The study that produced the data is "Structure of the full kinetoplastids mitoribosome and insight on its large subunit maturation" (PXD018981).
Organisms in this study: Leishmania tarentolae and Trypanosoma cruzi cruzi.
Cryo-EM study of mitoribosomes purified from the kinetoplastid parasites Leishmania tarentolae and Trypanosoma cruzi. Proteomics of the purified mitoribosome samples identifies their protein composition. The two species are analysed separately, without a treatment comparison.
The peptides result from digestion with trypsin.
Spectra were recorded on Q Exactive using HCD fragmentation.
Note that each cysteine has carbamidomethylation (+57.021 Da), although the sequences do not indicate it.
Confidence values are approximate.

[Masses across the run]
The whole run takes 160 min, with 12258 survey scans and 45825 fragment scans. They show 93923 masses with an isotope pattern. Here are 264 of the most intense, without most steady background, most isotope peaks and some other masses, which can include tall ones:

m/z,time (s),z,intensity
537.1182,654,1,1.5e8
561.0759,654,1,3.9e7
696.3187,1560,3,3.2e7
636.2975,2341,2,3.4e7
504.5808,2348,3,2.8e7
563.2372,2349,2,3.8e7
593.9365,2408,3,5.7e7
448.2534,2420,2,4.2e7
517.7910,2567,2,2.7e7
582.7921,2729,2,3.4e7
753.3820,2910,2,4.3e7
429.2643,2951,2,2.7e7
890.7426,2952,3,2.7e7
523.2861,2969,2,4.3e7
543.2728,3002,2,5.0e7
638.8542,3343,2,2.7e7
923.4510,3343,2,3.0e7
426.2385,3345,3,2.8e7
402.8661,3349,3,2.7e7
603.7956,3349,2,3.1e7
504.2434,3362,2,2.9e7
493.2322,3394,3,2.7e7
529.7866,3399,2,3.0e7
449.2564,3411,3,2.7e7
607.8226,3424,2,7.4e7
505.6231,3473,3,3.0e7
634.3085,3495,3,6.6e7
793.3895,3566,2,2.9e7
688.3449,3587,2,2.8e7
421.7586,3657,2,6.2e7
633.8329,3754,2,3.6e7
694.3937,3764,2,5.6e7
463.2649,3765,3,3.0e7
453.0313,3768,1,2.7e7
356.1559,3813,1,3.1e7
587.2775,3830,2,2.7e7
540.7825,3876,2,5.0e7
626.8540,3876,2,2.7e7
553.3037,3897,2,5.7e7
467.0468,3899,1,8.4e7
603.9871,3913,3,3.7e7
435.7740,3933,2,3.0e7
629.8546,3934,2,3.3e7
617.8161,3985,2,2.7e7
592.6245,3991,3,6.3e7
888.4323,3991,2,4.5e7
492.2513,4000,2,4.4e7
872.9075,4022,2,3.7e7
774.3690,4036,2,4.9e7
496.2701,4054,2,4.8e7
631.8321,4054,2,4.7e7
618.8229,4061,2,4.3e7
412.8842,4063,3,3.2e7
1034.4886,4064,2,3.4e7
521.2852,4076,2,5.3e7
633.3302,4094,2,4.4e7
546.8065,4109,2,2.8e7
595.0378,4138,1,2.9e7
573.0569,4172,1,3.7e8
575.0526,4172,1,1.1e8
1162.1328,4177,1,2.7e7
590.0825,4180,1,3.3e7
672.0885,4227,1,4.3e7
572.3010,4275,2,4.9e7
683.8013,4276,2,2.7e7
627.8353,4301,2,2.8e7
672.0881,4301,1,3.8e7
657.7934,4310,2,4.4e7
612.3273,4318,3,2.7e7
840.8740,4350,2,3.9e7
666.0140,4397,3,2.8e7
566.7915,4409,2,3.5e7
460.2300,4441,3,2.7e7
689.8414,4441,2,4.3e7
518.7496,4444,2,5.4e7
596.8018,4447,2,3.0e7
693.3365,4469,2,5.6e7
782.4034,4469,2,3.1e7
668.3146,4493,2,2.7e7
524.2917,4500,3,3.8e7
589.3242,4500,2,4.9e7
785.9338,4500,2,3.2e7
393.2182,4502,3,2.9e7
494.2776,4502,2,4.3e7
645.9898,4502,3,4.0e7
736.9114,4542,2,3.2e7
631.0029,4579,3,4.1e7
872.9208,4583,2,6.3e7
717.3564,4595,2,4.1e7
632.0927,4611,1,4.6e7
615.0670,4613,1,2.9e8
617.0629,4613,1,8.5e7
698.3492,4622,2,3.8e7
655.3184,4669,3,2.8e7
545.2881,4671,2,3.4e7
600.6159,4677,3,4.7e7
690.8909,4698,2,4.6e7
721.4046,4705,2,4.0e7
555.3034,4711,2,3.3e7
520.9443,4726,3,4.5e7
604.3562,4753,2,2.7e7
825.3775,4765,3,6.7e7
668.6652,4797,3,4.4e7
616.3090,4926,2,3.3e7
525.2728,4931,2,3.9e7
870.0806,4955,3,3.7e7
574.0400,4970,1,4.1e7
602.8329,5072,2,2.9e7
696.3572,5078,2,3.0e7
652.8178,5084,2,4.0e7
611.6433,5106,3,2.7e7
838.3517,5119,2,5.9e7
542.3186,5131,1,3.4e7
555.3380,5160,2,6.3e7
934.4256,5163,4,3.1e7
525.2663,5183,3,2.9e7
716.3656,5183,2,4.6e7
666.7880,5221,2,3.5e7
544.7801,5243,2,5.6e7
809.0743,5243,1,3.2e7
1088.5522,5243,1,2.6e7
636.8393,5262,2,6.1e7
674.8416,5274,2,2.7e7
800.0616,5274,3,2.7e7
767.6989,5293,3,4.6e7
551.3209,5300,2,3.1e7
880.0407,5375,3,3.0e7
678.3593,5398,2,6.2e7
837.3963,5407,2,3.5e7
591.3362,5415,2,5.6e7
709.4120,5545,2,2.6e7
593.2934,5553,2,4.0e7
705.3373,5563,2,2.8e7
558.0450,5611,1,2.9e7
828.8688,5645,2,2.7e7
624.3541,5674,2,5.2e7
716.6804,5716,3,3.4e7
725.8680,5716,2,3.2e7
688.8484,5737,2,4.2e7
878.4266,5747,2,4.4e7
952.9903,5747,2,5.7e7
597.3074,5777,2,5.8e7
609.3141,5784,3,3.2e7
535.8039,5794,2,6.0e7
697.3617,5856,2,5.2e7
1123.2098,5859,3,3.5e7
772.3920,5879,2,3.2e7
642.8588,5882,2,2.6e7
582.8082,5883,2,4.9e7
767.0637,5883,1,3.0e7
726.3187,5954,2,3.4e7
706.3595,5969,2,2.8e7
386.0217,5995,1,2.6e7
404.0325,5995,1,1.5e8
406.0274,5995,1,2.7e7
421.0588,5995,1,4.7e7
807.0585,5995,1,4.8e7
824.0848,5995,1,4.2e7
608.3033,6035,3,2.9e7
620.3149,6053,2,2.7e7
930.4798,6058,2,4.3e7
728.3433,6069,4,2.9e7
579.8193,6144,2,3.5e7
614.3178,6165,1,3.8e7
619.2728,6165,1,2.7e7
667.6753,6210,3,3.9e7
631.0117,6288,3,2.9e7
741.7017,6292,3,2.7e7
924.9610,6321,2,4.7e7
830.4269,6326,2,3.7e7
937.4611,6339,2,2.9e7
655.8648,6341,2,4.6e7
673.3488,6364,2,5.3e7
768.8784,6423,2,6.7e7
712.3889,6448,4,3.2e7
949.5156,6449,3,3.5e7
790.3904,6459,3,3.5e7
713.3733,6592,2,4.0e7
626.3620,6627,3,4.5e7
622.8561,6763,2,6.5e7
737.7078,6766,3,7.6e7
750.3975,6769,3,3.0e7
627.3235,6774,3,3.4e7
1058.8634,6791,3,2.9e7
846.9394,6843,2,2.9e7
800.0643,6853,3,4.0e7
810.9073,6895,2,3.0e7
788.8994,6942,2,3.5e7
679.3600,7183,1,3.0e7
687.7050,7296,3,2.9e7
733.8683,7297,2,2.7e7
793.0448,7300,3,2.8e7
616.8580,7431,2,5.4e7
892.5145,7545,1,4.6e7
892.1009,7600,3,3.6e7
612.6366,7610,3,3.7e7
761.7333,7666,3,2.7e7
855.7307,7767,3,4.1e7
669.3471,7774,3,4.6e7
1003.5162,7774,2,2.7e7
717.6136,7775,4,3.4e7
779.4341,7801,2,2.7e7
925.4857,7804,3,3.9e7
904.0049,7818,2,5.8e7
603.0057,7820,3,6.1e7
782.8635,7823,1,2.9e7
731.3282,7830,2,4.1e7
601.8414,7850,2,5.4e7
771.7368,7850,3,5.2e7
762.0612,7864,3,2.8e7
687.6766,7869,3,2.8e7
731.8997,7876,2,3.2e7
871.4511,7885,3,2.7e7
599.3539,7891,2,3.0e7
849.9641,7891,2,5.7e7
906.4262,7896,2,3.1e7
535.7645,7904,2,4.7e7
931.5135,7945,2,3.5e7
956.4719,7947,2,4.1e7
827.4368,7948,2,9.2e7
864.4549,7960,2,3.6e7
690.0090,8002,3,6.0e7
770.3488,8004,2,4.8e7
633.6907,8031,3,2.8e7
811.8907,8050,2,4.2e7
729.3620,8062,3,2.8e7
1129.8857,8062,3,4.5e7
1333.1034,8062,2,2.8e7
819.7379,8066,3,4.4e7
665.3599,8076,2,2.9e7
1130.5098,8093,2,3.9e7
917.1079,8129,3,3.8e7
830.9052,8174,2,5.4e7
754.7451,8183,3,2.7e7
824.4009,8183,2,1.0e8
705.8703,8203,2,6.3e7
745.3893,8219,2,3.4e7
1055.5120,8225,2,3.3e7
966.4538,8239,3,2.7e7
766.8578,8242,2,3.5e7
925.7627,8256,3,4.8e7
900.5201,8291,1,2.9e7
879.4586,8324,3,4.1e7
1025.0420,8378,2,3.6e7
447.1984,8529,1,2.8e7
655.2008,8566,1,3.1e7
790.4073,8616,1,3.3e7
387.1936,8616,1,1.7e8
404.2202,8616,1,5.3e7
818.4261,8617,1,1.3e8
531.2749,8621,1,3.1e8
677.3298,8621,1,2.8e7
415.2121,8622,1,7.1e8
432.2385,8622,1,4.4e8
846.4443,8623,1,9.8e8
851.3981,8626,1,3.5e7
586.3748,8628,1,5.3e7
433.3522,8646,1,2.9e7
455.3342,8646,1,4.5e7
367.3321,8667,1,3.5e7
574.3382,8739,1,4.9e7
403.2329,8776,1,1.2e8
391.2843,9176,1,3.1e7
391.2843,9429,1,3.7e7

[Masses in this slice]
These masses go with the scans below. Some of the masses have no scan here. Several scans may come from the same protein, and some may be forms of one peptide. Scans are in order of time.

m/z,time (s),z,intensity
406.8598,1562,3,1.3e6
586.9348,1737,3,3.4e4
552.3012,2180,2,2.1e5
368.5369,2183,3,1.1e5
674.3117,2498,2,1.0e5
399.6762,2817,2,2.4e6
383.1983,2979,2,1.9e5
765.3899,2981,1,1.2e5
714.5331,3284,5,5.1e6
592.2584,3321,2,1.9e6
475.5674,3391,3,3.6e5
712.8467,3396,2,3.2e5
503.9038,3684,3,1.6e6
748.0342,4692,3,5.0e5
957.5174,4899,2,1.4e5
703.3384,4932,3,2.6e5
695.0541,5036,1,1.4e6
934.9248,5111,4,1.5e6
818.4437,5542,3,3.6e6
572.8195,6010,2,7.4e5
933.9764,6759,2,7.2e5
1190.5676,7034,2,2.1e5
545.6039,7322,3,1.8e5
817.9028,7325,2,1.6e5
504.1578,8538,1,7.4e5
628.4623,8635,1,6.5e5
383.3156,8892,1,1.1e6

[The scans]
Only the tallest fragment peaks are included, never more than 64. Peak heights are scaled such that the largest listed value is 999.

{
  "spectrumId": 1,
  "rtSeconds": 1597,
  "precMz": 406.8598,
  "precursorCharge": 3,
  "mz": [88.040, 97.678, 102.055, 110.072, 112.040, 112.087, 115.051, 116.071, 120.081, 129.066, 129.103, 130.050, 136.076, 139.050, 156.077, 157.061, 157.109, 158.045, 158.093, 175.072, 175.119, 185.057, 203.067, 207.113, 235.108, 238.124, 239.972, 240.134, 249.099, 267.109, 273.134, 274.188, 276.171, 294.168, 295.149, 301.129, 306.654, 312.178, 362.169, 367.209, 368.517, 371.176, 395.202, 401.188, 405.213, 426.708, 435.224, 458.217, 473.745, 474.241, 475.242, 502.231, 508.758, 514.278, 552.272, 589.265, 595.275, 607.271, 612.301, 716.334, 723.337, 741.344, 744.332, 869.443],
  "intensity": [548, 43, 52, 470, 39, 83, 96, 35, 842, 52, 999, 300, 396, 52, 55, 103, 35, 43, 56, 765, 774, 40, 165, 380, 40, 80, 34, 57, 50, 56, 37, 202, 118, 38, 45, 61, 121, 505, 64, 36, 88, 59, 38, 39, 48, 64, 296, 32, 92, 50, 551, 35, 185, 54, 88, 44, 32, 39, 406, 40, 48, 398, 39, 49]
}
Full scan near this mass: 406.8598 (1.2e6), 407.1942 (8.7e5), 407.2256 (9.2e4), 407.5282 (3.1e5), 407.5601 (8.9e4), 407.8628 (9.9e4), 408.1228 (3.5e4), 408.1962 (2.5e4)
Leading candidate: [Gln->pyro-Glu]-QAFREEYHR
Estimated confidence: 35%
From: Cilia- and flagella-associated protein 206 (ECC02_001608, A0A7J6YGL3, Trypanosoma cruzi), if the peptide is right
What each peak is: 175.119 = y1; 312.178 = y2; 475.242 = y3; 238.124 = y3^2; 112.040 = b1; 744.332 = b6; 157.109 = y1-18; 158.093 = y1-17; 294.168 = y2-18; 295.149 = y2-17; 458.217 = y3-17; 716.334 = a6; 401.188 = prec-17^3; 102.055 = immonium E; 110.072 = immonium H; 112.087 = immonium R-17; 120.081 = immonium F; 136.076 = immonium Y

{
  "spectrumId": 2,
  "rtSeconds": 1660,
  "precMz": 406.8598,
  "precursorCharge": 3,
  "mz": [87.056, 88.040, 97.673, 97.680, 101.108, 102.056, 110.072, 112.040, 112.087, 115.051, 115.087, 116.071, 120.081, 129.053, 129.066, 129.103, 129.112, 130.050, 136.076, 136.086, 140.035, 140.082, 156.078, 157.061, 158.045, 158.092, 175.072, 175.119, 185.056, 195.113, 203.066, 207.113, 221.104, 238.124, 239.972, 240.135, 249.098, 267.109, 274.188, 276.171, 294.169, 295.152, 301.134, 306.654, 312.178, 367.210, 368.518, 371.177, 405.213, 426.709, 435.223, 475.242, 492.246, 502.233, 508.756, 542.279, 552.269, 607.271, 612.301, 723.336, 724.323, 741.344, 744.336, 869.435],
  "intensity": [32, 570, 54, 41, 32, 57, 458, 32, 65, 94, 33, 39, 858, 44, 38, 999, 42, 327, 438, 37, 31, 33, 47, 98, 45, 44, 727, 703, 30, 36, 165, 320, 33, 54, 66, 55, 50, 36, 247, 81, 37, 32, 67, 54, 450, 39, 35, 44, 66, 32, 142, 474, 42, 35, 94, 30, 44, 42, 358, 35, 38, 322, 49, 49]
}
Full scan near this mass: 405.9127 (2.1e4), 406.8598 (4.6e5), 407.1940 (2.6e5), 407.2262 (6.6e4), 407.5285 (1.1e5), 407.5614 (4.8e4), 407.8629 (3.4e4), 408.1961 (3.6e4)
Leading candidate: [Gln->pyro-Glu]-QAFREEYHR
Estimated confidence: 25%
From: Cilia- and flagella-associated protein 206 (ECC02_001608, A0A7J6YGL3, Trypanosoma cruzi), if the peptide is right
What each peak is: 175.119 = y1; 312.178 = y2; 475.242 = y3; 238.124 = y3^2; 112.040 = b1; 744.336 = b6; 158.092 = y1-17; 294.169 = y2-18; 295.152 = y2-17; 102.056 = immonium E; 110.072 = immonium H; 112.087 = immonium R-17; 120.081 = immonium F; 129.112 = immonium R; 136.076 = immonium Y

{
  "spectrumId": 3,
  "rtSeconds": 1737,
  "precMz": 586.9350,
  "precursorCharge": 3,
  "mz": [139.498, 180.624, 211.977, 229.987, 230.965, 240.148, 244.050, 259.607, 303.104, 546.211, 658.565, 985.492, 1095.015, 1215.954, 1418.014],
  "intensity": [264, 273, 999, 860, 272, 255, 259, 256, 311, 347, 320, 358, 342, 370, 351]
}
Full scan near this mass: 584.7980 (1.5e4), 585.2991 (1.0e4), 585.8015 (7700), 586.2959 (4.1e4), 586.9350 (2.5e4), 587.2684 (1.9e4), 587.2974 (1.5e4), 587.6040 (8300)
Leading candidate: GSAAM[Oxidation]PNEPDPMGNARK
Estimated confidence: 60%
From: Uncharacterized protein (C3747_62g175, A0A2V2WSG6, Trypanosoma cruzi), if the peptide is right
What each peak is: 985.492 = y9

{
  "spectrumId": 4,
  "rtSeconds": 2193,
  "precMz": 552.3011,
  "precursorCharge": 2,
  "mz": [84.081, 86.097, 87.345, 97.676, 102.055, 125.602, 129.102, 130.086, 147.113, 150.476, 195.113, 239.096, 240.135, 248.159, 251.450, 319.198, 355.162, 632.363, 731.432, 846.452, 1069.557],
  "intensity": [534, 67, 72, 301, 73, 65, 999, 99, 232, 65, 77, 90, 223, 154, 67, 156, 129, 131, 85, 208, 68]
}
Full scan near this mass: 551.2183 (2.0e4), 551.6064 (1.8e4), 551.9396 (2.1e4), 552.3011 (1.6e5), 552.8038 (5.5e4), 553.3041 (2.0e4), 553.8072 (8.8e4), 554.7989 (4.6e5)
Leading candidate: EKDVEALATK
Estimated confidence: 99%
From: Translation initiation factor IF-2, putative (LtaPh_2414400, A0A640KGY4)
What each peak is: 147.113 = y1; 248.159 = y2; 319.198 = y3; 632.363 = y6; 731.432 = y7; 846.452 = y8; 129.102 = y1-18; 130.086 = y1-17; 240.135 = b2-18; 355.162 = b3-18; 102.055 = a1; 84.081 = immonium K-17; 86.097 = immonium L/I

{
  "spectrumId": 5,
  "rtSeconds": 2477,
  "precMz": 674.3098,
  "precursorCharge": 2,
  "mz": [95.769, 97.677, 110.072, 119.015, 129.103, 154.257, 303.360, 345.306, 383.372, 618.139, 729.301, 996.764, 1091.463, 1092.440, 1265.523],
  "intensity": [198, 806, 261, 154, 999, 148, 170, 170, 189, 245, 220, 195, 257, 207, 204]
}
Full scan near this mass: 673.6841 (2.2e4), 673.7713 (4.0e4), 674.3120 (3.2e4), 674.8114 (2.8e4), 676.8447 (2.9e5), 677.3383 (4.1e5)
Leading candidate: KQNTFSYSCGR
Estimated confidence: 60%
From: Uncharacterized protein (LtaPh_3440100, A0A640KTL9), if the peptide is right
What each peak is: 729.301 = y6; 1091.463 = y9

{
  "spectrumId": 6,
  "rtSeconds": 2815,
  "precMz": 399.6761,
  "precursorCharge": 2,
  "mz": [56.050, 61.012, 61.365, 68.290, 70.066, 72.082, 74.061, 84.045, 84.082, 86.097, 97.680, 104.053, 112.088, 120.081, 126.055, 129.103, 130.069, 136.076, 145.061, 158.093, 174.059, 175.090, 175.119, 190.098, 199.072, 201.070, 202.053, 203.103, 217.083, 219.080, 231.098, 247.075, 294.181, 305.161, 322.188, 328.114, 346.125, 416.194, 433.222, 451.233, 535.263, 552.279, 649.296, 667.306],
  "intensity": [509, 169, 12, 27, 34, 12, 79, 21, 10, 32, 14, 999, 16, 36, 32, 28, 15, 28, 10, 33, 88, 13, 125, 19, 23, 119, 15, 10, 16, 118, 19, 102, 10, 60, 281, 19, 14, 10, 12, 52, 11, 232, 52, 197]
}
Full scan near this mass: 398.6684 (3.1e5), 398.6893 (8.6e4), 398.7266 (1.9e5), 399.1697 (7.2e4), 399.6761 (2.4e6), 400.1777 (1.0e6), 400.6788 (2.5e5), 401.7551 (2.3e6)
Leading candidate: no confident match

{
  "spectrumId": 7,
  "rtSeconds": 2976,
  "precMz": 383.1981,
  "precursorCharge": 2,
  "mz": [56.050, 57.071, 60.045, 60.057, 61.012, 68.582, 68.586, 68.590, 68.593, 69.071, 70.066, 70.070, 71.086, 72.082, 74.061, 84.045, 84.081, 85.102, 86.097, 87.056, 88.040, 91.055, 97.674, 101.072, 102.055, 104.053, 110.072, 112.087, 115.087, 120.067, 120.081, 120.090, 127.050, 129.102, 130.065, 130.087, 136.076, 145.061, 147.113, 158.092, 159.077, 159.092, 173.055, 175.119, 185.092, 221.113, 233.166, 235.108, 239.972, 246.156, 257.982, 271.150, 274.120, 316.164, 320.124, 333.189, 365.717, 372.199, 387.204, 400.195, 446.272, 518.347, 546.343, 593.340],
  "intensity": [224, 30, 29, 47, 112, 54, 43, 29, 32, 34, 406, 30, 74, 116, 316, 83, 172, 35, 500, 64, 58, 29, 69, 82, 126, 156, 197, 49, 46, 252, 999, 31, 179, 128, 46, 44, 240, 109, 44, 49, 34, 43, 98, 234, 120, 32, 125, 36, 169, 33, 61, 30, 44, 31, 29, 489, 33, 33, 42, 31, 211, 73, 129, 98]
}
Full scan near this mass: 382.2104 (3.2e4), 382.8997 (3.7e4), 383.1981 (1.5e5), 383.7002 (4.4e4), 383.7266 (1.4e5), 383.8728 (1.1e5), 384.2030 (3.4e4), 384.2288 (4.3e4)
Leading candidate: GDFISAR
Estimated confidence: 99%
From: Uncharacterized protein (LtaPh_1911400, A0A640KFP0)
What each peak is: 175.119 = y1; 246.156 = y2; 333.189 = y3; 446.272 = y4; 593.340 = y5; 173.055 = b2; 320.124 = b3; 158.092 = y1-17; 316.164 = y3-17; 145.061 = a2; 60.045 = immonium S; 86.097 = immonium L/I; 88.040 = immonium D; 112.087 = immonium R-17; 120.081 = immonium F

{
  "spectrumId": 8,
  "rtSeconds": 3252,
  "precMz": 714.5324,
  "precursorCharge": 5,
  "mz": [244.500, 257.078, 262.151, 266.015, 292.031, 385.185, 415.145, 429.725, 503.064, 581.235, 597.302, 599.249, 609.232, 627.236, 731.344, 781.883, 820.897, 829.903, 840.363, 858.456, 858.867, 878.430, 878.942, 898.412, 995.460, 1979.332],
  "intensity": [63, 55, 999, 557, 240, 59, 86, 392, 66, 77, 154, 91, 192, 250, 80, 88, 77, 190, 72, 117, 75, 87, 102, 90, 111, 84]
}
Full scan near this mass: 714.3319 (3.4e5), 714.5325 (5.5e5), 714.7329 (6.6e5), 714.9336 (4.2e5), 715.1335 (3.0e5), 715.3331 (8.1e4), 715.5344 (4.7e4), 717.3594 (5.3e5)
Leading candidate: no confident match

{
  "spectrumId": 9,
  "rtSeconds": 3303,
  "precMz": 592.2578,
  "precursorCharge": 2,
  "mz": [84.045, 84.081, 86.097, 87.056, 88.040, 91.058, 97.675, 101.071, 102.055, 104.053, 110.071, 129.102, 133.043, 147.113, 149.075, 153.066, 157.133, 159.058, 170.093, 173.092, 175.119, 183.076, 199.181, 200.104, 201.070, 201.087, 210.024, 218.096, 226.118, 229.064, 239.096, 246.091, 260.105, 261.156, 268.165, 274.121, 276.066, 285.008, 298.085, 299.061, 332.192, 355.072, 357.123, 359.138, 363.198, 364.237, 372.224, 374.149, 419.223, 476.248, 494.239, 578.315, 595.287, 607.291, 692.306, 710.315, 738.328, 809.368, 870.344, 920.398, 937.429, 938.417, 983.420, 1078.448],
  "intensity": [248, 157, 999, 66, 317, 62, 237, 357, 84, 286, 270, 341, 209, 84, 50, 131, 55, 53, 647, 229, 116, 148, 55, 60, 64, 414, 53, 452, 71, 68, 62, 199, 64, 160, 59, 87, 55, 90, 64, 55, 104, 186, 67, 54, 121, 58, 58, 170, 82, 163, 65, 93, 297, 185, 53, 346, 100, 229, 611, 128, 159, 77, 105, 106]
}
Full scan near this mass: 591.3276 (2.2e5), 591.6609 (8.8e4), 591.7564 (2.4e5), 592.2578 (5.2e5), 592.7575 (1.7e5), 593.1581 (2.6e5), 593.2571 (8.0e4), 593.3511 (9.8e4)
Leading candidate: EAICDTMTSR
Estimated confidence: 99%
From: Transmembrane protein (LtaPh_2706600, A0A640KJ33)
What each peak is: 175.119 = y1; 363.198 = y3; 494.239 = y4; 595.287 = y5; 710.315 = y6; 870.344 = y7; 983.420 = y8; 201.087 = b2; 692.306 = y6-18; 183.076 = b2-18; 102.055 = a1; 173.092 = a2; 84.045 = immonium E-18; 86.097 = immonium L/I; 88.040 = immonium D; 104.053 = immonium M; 133.043 = immonium C(cam)
Likely co-fragmented peptide: NMQAMMGSANK (2+), giving 147.113 = y1; 246.091 = b2; 261.156 = y2; 332.192 = y3; 374.149 = b3; 419.223 = y4; 476.248 = y5; 738.328 = y7; 809.368 = y8

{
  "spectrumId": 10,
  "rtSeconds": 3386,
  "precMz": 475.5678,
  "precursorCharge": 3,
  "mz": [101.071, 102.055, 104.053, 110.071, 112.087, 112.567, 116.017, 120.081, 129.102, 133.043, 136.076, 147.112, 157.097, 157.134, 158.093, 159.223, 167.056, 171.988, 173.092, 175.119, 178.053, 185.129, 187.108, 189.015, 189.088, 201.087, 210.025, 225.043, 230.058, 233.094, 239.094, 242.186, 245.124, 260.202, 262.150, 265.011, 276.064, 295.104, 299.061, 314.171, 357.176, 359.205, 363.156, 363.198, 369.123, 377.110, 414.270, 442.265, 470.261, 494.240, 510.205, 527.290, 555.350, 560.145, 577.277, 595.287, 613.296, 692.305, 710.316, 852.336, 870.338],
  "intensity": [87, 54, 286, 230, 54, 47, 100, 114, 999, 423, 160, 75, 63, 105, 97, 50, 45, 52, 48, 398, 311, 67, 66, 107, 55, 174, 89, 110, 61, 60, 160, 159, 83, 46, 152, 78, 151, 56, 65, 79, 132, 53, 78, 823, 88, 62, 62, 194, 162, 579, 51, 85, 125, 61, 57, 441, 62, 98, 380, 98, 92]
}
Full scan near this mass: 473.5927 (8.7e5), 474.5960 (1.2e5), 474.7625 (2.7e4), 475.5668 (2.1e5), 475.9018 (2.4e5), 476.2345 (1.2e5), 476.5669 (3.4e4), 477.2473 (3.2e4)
Compared with scan 9, the neutral mass is about 241.18 Da heavier. Shared peaks include that scan's y1, y3, y4, y5, y6 and y7. Shifted by that mass: scan 9's b2 to 442.265 (b4 here).
Leading candidate: LKEAICDTMTSR
Estimated confidence: 98%
From: Transmembrane protein (LtaPh_2706600, A0A640KJ33)
What each peak is: 175.119 = y1; 262.150 = y2; 363.198 = y3; 494.240 = y4; 595.287 = y5; 710.316 = y6; 870.338 = y7; 242.186 = b2; 442.265 = b4; 555.350 = b5; 158.093 = y1-17; 245.124 = y2-17; 577.277 = y5-18; 692.305 = y6-18; 852.336 = y7-18; 414.270 = a4; 157.134 = AI-28 internal; 173.092 = EA-28 internal; 185.129 = AI internal; 189.088 = TS internal; 201.087 = EA internal; 233.094 = TM internal; 276.064 = CD internal; 314.171 = EAI internal; 377.110 = CDT internal; 102.055 = immonium E; 104.053 = immonium M; 112.087 = immonium R-17; 133.043 = immonium C(cam)

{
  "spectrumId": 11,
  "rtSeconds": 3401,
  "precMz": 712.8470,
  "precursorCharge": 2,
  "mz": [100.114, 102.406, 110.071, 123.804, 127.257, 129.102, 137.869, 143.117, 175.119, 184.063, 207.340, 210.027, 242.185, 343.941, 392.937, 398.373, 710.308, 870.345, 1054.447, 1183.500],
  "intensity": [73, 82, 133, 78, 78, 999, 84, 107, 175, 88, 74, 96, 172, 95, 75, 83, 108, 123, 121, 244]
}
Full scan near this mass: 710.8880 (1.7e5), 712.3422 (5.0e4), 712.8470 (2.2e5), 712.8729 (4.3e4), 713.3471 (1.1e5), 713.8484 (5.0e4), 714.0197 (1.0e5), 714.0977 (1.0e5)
Same neutral mass as scan 10, in a different charge state and at about the same time. Recurring here: that scan's b2, y1, y6 and y7.
Leading candidate: LKEAICDTMTSR
Estimated confidence: 90%
From: Transmembrane protein (LtaPh_2706600, A0A640KJ33)
What each peak is: 175.119 = y1; 710.308 = y6; 870.345 = y7; 1054.447 = y9; 1183.500 = y10; 242.185 = b2

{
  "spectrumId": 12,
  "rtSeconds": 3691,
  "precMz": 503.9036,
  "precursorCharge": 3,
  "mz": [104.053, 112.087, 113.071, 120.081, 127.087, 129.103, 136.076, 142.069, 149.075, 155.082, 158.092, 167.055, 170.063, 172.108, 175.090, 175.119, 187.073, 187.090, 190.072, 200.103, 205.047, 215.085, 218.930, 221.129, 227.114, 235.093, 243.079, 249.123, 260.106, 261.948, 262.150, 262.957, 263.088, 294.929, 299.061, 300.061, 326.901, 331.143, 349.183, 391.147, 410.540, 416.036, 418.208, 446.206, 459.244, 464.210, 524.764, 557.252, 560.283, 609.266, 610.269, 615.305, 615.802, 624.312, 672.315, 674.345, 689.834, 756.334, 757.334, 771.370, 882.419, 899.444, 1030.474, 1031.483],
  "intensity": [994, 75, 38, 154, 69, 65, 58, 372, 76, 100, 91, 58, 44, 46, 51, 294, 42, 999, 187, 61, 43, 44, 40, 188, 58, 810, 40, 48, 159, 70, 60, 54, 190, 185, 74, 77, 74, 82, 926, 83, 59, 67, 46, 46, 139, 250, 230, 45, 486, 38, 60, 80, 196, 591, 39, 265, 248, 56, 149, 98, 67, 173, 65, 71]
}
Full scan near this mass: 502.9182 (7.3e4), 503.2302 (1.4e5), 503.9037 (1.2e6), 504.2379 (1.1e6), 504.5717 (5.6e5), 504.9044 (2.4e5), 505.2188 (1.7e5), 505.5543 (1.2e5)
Leading candidate: no peptide assigned

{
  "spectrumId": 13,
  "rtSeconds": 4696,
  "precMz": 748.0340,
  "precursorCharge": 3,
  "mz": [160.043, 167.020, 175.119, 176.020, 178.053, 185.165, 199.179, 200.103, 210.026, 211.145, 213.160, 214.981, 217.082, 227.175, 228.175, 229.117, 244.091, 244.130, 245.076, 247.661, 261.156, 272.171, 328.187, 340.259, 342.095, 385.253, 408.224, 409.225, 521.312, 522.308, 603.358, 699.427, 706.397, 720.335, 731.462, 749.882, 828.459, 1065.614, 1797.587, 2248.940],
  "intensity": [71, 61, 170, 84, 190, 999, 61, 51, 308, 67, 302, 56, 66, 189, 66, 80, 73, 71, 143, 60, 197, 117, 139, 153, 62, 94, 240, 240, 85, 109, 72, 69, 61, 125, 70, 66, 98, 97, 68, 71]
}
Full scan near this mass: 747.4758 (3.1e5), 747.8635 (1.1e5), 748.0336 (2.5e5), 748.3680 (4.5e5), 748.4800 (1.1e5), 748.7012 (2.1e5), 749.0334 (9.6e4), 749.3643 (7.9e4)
Leading candidate: VLDENDGGLDYSHQLGTRPR
Estimated confidence: 80%
From: Translation initiation factor IF-2, putative (LtaPh_2414400, A0A640KGY4), if the peptide is right
What each peak is: 175.119 = y1; 272.171 = y2; 699.427 = y6; 213.160 = b2; 328.187 = b3; 185.165 = a2

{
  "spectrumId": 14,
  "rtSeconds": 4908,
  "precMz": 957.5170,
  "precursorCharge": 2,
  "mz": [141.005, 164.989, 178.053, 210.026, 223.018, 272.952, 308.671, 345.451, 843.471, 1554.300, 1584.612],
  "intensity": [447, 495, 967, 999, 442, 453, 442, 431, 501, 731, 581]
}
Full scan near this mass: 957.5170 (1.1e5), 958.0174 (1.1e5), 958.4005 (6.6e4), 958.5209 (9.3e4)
Leading candidate: unassigned

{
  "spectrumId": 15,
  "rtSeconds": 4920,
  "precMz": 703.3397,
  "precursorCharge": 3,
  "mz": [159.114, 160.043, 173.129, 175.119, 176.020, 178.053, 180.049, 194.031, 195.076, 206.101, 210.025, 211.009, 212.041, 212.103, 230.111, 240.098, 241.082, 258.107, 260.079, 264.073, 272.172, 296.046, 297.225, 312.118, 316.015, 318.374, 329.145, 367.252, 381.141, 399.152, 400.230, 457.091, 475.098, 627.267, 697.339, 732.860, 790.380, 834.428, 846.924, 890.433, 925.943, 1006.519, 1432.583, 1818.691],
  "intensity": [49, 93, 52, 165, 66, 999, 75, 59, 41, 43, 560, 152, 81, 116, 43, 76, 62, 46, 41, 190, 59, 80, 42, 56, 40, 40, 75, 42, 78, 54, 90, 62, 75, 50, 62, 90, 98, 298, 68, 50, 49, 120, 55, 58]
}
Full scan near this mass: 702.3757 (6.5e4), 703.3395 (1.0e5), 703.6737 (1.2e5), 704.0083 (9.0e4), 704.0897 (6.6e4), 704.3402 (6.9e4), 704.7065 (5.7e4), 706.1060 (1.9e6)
Leading candidate: QEASLDASQGIEADRFSQR
Estimated confidence: 90%
From: Uncharacterized protein (LtaPh_3440100, A0A640KTL9)
What each peak is: 175.119 = y1; 697.339 = y12^2; 732.860 = y13^2; 790.380 = y14^2; 846.924 = y15^2; 890.433 = y16^2; 925.943 = y17^2; 258.107 = b2; 329.145 = b3; 240.098 = b2-18; 241.082 = b2-17; 312.118 = b3-17; 399.152 = b4-17; 627.267 = b6-17; 230.111 = a2

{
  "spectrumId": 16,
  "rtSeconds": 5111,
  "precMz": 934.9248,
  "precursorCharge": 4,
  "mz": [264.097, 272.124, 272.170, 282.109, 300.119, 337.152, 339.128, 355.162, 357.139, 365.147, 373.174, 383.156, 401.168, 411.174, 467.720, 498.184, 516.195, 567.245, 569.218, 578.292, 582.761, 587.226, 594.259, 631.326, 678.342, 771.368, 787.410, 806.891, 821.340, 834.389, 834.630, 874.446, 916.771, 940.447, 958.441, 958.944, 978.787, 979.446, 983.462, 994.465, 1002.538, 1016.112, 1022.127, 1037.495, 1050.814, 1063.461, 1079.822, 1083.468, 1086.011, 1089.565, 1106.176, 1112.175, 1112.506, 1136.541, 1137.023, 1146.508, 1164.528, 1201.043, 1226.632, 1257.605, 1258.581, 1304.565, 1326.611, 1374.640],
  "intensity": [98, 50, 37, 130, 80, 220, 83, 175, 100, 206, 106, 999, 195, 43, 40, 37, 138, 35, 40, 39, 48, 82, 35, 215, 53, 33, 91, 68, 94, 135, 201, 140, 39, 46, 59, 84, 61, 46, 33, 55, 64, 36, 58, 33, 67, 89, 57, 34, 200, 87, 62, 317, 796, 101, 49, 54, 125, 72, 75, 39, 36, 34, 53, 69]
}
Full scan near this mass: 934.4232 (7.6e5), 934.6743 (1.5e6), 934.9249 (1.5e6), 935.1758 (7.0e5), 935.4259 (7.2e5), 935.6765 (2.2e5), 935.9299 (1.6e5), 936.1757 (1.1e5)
Leading candidate: no peptide assigned

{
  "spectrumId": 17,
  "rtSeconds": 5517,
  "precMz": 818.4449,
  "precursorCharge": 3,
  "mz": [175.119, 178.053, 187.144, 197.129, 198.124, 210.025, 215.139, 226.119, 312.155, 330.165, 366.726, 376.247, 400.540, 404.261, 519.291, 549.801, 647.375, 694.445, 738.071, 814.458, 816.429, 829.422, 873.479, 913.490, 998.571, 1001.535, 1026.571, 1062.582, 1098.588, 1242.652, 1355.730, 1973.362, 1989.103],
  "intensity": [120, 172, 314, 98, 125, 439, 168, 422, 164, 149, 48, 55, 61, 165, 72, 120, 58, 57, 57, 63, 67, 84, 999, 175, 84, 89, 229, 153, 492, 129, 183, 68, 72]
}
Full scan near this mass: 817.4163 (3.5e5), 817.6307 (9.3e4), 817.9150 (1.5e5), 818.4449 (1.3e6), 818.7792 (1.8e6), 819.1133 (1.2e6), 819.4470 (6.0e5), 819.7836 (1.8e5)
Leading candidate: GLSAVAIGSVPGGAAFFVGYDLTKR
Estimated confidence: 25%
From: Putative mitochondrial carrier protein (C3747_2g533, A0A2V2XL55, Trypanosoma cruzi), if the peptide is right
What each peak is: 175.119 = y1; 404.261 = y3; 1098.588 = y9; 549.801 = y9^2; 1355.730 = b16

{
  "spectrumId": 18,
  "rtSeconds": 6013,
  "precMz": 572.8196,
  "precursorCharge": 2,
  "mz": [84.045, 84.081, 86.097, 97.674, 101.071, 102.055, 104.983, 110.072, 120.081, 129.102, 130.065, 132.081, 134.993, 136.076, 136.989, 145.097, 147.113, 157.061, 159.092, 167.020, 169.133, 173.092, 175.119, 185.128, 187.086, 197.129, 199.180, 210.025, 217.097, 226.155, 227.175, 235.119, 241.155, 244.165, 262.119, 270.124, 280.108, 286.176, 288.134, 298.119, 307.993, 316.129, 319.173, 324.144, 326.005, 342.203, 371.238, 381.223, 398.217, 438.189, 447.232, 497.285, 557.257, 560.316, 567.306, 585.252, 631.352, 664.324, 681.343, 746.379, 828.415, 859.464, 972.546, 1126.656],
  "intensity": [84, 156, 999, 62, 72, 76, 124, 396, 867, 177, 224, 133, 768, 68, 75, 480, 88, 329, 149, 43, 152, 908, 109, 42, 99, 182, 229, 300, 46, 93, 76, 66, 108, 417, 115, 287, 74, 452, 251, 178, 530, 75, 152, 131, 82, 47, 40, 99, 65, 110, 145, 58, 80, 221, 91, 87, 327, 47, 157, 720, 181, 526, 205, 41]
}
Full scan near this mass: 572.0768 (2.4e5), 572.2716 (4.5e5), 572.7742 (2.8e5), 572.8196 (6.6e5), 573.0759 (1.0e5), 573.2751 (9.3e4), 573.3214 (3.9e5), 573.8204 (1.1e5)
Leading candidate: TALLDALQGSR
Estimated confidence: 99%
From: Translation initiation factor IF-2, putative (LtaPh_2414400, A0A640KGY4)
What each peak is: 175.119 = y1; 319.173 = y3; 447.232 = y4; 560.316 = y5; 631.352 = y6; 746.379 = y7; 859.464 = y8; 972.546 = y9; 173.092 = b2; 286.176 = b3; 145.097 = a2; 342.203 = LLD internal; 84.045 = immonium Q-17; 86.097 = immonium L/I; 101.071 = immonium Q
Likely co-fragmented peptide: EWFNWHPK (2+), giving 147.113 = y1; 244.165 = y2; 316.129 = b2; 381.223 = y3; 567.306 = y4; 681.343 = y5; 828.415 = y6

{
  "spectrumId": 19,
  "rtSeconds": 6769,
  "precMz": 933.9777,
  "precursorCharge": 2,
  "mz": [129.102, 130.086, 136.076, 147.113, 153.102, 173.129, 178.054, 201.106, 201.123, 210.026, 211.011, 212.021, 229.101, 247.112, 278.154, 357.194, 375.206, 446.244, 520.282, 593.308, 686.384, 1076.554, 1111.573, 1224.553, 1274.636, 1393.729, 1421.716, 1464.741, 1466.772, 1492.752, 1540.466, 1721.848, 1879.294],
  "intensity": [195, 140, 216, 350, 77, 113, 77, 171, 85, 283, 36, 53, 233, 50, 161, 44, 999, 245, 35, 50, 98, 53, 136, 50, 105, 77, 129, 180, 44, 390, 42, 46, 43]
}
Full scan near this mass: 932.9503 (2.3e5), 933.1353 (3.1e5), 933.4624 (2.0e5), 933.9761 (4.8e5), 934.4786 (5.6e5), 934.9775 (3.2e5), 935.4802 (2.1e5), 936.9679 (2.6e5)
Leading candidate: SLTDLRPQAEYFAPMK
Estimated confidence: 99%
From: Translation initiation factor IF-2, putative (LtaPh_2414400, A0A640KGY4)
What each peak is: 147.113 = y1; 278.154 = y2; 375.206 = y3; 446.244 = y4; 593.308 = y5; 201.123 = b2; 686.384 = b6; 1111.573 = b10; 1274.636 = b11; 1421.716 = b12; 1492.752 = b13; 129.102 = y1-18; 130.086 = y1-17; 357.194 = y3-18; 173.129 = a2; 1464.741 = a13; 201.106 = PM-28 internal; 229.101 = PM internal; 136.076 = immonium Y

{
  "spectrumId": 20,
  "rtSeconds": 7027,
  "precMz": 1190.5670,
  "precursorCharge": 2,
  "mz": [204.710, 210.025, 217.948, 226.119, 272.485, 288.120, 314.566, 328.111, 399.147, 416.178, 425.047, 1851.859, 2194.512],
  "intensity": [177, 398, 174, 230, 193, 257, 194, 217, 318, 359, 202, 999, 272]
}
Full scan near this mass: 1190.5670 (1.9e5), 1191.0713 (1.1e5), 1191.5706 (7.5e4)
Leading candidate: QSEALPQGTSASDESIGAYLAER
Estimated confidence: 60%
From: Translation initiation factor IF-2, putative (LtaPh_2414400, A0A640KGY4), if the peptide is right
What each peak is: 1851.859 = y18; 416.178 = b4; 328.111 = b3-17; 399.147 = b4-17; 226.119 = PQ internal; 288.120 = SEA internal

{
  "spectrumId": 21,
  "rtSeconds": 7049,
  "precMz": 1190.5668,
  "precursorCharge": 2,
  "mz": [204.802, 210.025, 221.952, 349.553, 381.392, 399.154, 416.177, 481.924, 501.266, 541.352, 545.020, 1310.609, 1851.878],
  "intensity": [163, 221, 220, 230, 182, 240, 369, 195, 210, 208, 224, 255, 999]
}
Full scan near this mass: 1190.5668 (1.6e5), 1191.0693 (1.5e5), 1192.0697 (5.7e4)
Leading candidate: QSEALPQGTSASDESIGAYLAER
Estimated confidence: 60%
From: Translation initiation factor IF-2, putative (LtaPh_2414400, A0A640KGY4), if the peptide is right
What each peak is: 1310.609 = y12; 1851.878 = y18; 416.177 = b4; 399.154 = b4-17

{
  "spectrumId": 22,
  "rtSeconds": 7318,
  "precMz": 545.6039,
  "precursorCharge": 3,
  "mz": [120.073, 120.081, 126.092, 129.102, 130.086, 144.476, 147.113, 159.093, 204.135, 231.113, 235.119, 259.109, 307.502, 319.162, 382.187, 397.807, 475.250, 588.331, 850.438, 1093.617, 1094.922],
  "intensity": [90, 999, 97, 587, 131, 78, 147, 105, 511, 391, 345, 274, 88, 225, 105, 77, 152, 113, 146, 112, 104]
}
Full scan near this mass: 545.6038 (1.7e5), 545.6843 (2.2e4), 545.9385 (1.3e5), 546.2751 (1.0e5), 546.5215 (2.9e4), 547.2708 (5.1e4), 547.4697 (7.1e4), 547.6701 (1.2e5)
Leading candidate: QFGAPHFFDIGVDGK
Estimated confidence: 90%
From: Transmembrane protein (LtaPh_2706600, A0A640KJ33)
What each peak is: 147.113 = y1; 204.135 = y2; 319.162 = y3; 475.250 = y5; 588.331 = y6; 850.438 = y8; 129.102 = y1-18; 130.086 = y1-17; 259.109 = b2-17; 235.119 = PH internal; 382.187 = PHF internal; 120.081 = immonium F

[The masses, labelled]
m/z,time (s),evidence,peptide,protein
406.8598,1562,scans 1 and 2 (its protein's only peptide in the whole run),[Gln->pyro-Glu]-QAFREEYHR (only a guess),"Cilia- and flagella-associated protein 206 (A0A7J6YGL3), if the peptide is right (rests on one peptide)"
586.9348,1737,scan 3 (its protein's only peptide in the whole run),GSAAM[Oxidation]PNEPDPMGNARK (uncertain),"Uncharacterized protein (A0A2V2WSG6), if the peptide is right (rests on one peptide)"
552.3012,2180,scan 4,EKDVEALATK,"Translation initiation factor IF-2, putative (A0A640KGY4)"
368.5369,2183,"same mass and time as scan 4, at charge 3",EKDVEALATK,"Translation initiation factor IF-2, putative (A0A640KGY4)"
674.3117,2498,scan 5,KQNTFSYSCGR (uncertain),"Uncharacterized protein (A0A640KTL9), if the peptide is right"
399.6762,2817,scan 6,unknown,-
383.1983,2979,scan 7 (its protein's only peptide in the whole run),GDFISAR,Uncharacterized protein (A0A640KFP0) (rests on one peptide)
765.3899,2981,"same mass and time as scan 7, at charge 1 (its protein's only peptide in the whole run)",GDFISAR,Uncharacterized protein (A0A640KFP0) (rests on one peptide)
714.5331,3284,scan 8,unknown,-
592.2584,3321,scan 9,EAICDTMTSR,Transmembrane protein (A0A640KJ33)
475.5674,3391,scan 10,LKEAICDTMTSR,Transmembrane protein (A0A640KJ33)
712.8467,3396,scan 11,LKEAICDTMTSR,Transmembrane protein (A0A640KJ33)
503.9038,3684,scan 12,unknown,-
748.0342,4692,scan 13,VLDENDGGLDYSHQLGTRPR (uncertain),"Translation initiation factor IF-2, putative (A0A640KGY4), if the peptide is right"
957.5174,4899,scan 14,unknown,-
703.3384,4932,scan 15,QEASLDASQGIEADRFSQR,Uncharacterized protein (A0A640KTL9)
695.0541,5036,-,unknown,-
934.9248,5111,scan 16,unknown,-
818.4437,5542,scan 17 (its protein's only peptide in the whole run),GLSAVAIGSVPGGAAFFVGYDLTKR (only a guess),"Putative mitochondrial carrier protein (A0A2V2XL55), if the peptide is right (rests on one peptide)"
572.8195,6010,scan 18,TALLDALQGSR,"Translation initiation factor IF-2, putative (A0A640KGY4)"
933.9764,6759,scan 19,SLTDLRPQAEYFAPMK,"Translation initiation factor IF-2, putative (A0A640KGY4)"
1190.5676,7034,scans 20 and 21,QSEALPQGTSASDESIGAYLAER (uncertain),"Translation initiation factor IF-2, putative (A0A640KGY4), if the peptide is right"
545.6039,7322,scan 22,QFGAPHFFDIGVDGK,Transmembrane protein (A0A640KJ33)
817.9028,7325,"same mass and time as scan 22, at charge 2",QFGAPHFFDIGVDGK,Transmembrane protein (A0A640KJ33)
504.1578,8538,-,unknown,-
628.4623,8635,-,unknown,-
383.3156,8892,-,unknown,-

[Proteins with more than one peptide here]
- Scans 4, 18 and 19: 3 peptides of Translation initiation factor IF-2, putative (LtaPh_2414400, A0A640KGY4). These scans cover residues 195-205, 326-335 and 347-362 of its 892 residues. Scans 13, 20 and 21 may belong here too.
- Scans 9, 10, 11 and 22: 3 peptides of Transmembrane protein (LtaPh_2706600, A0A640KJ33). These scans cover residues 98-124 of its 202 residues.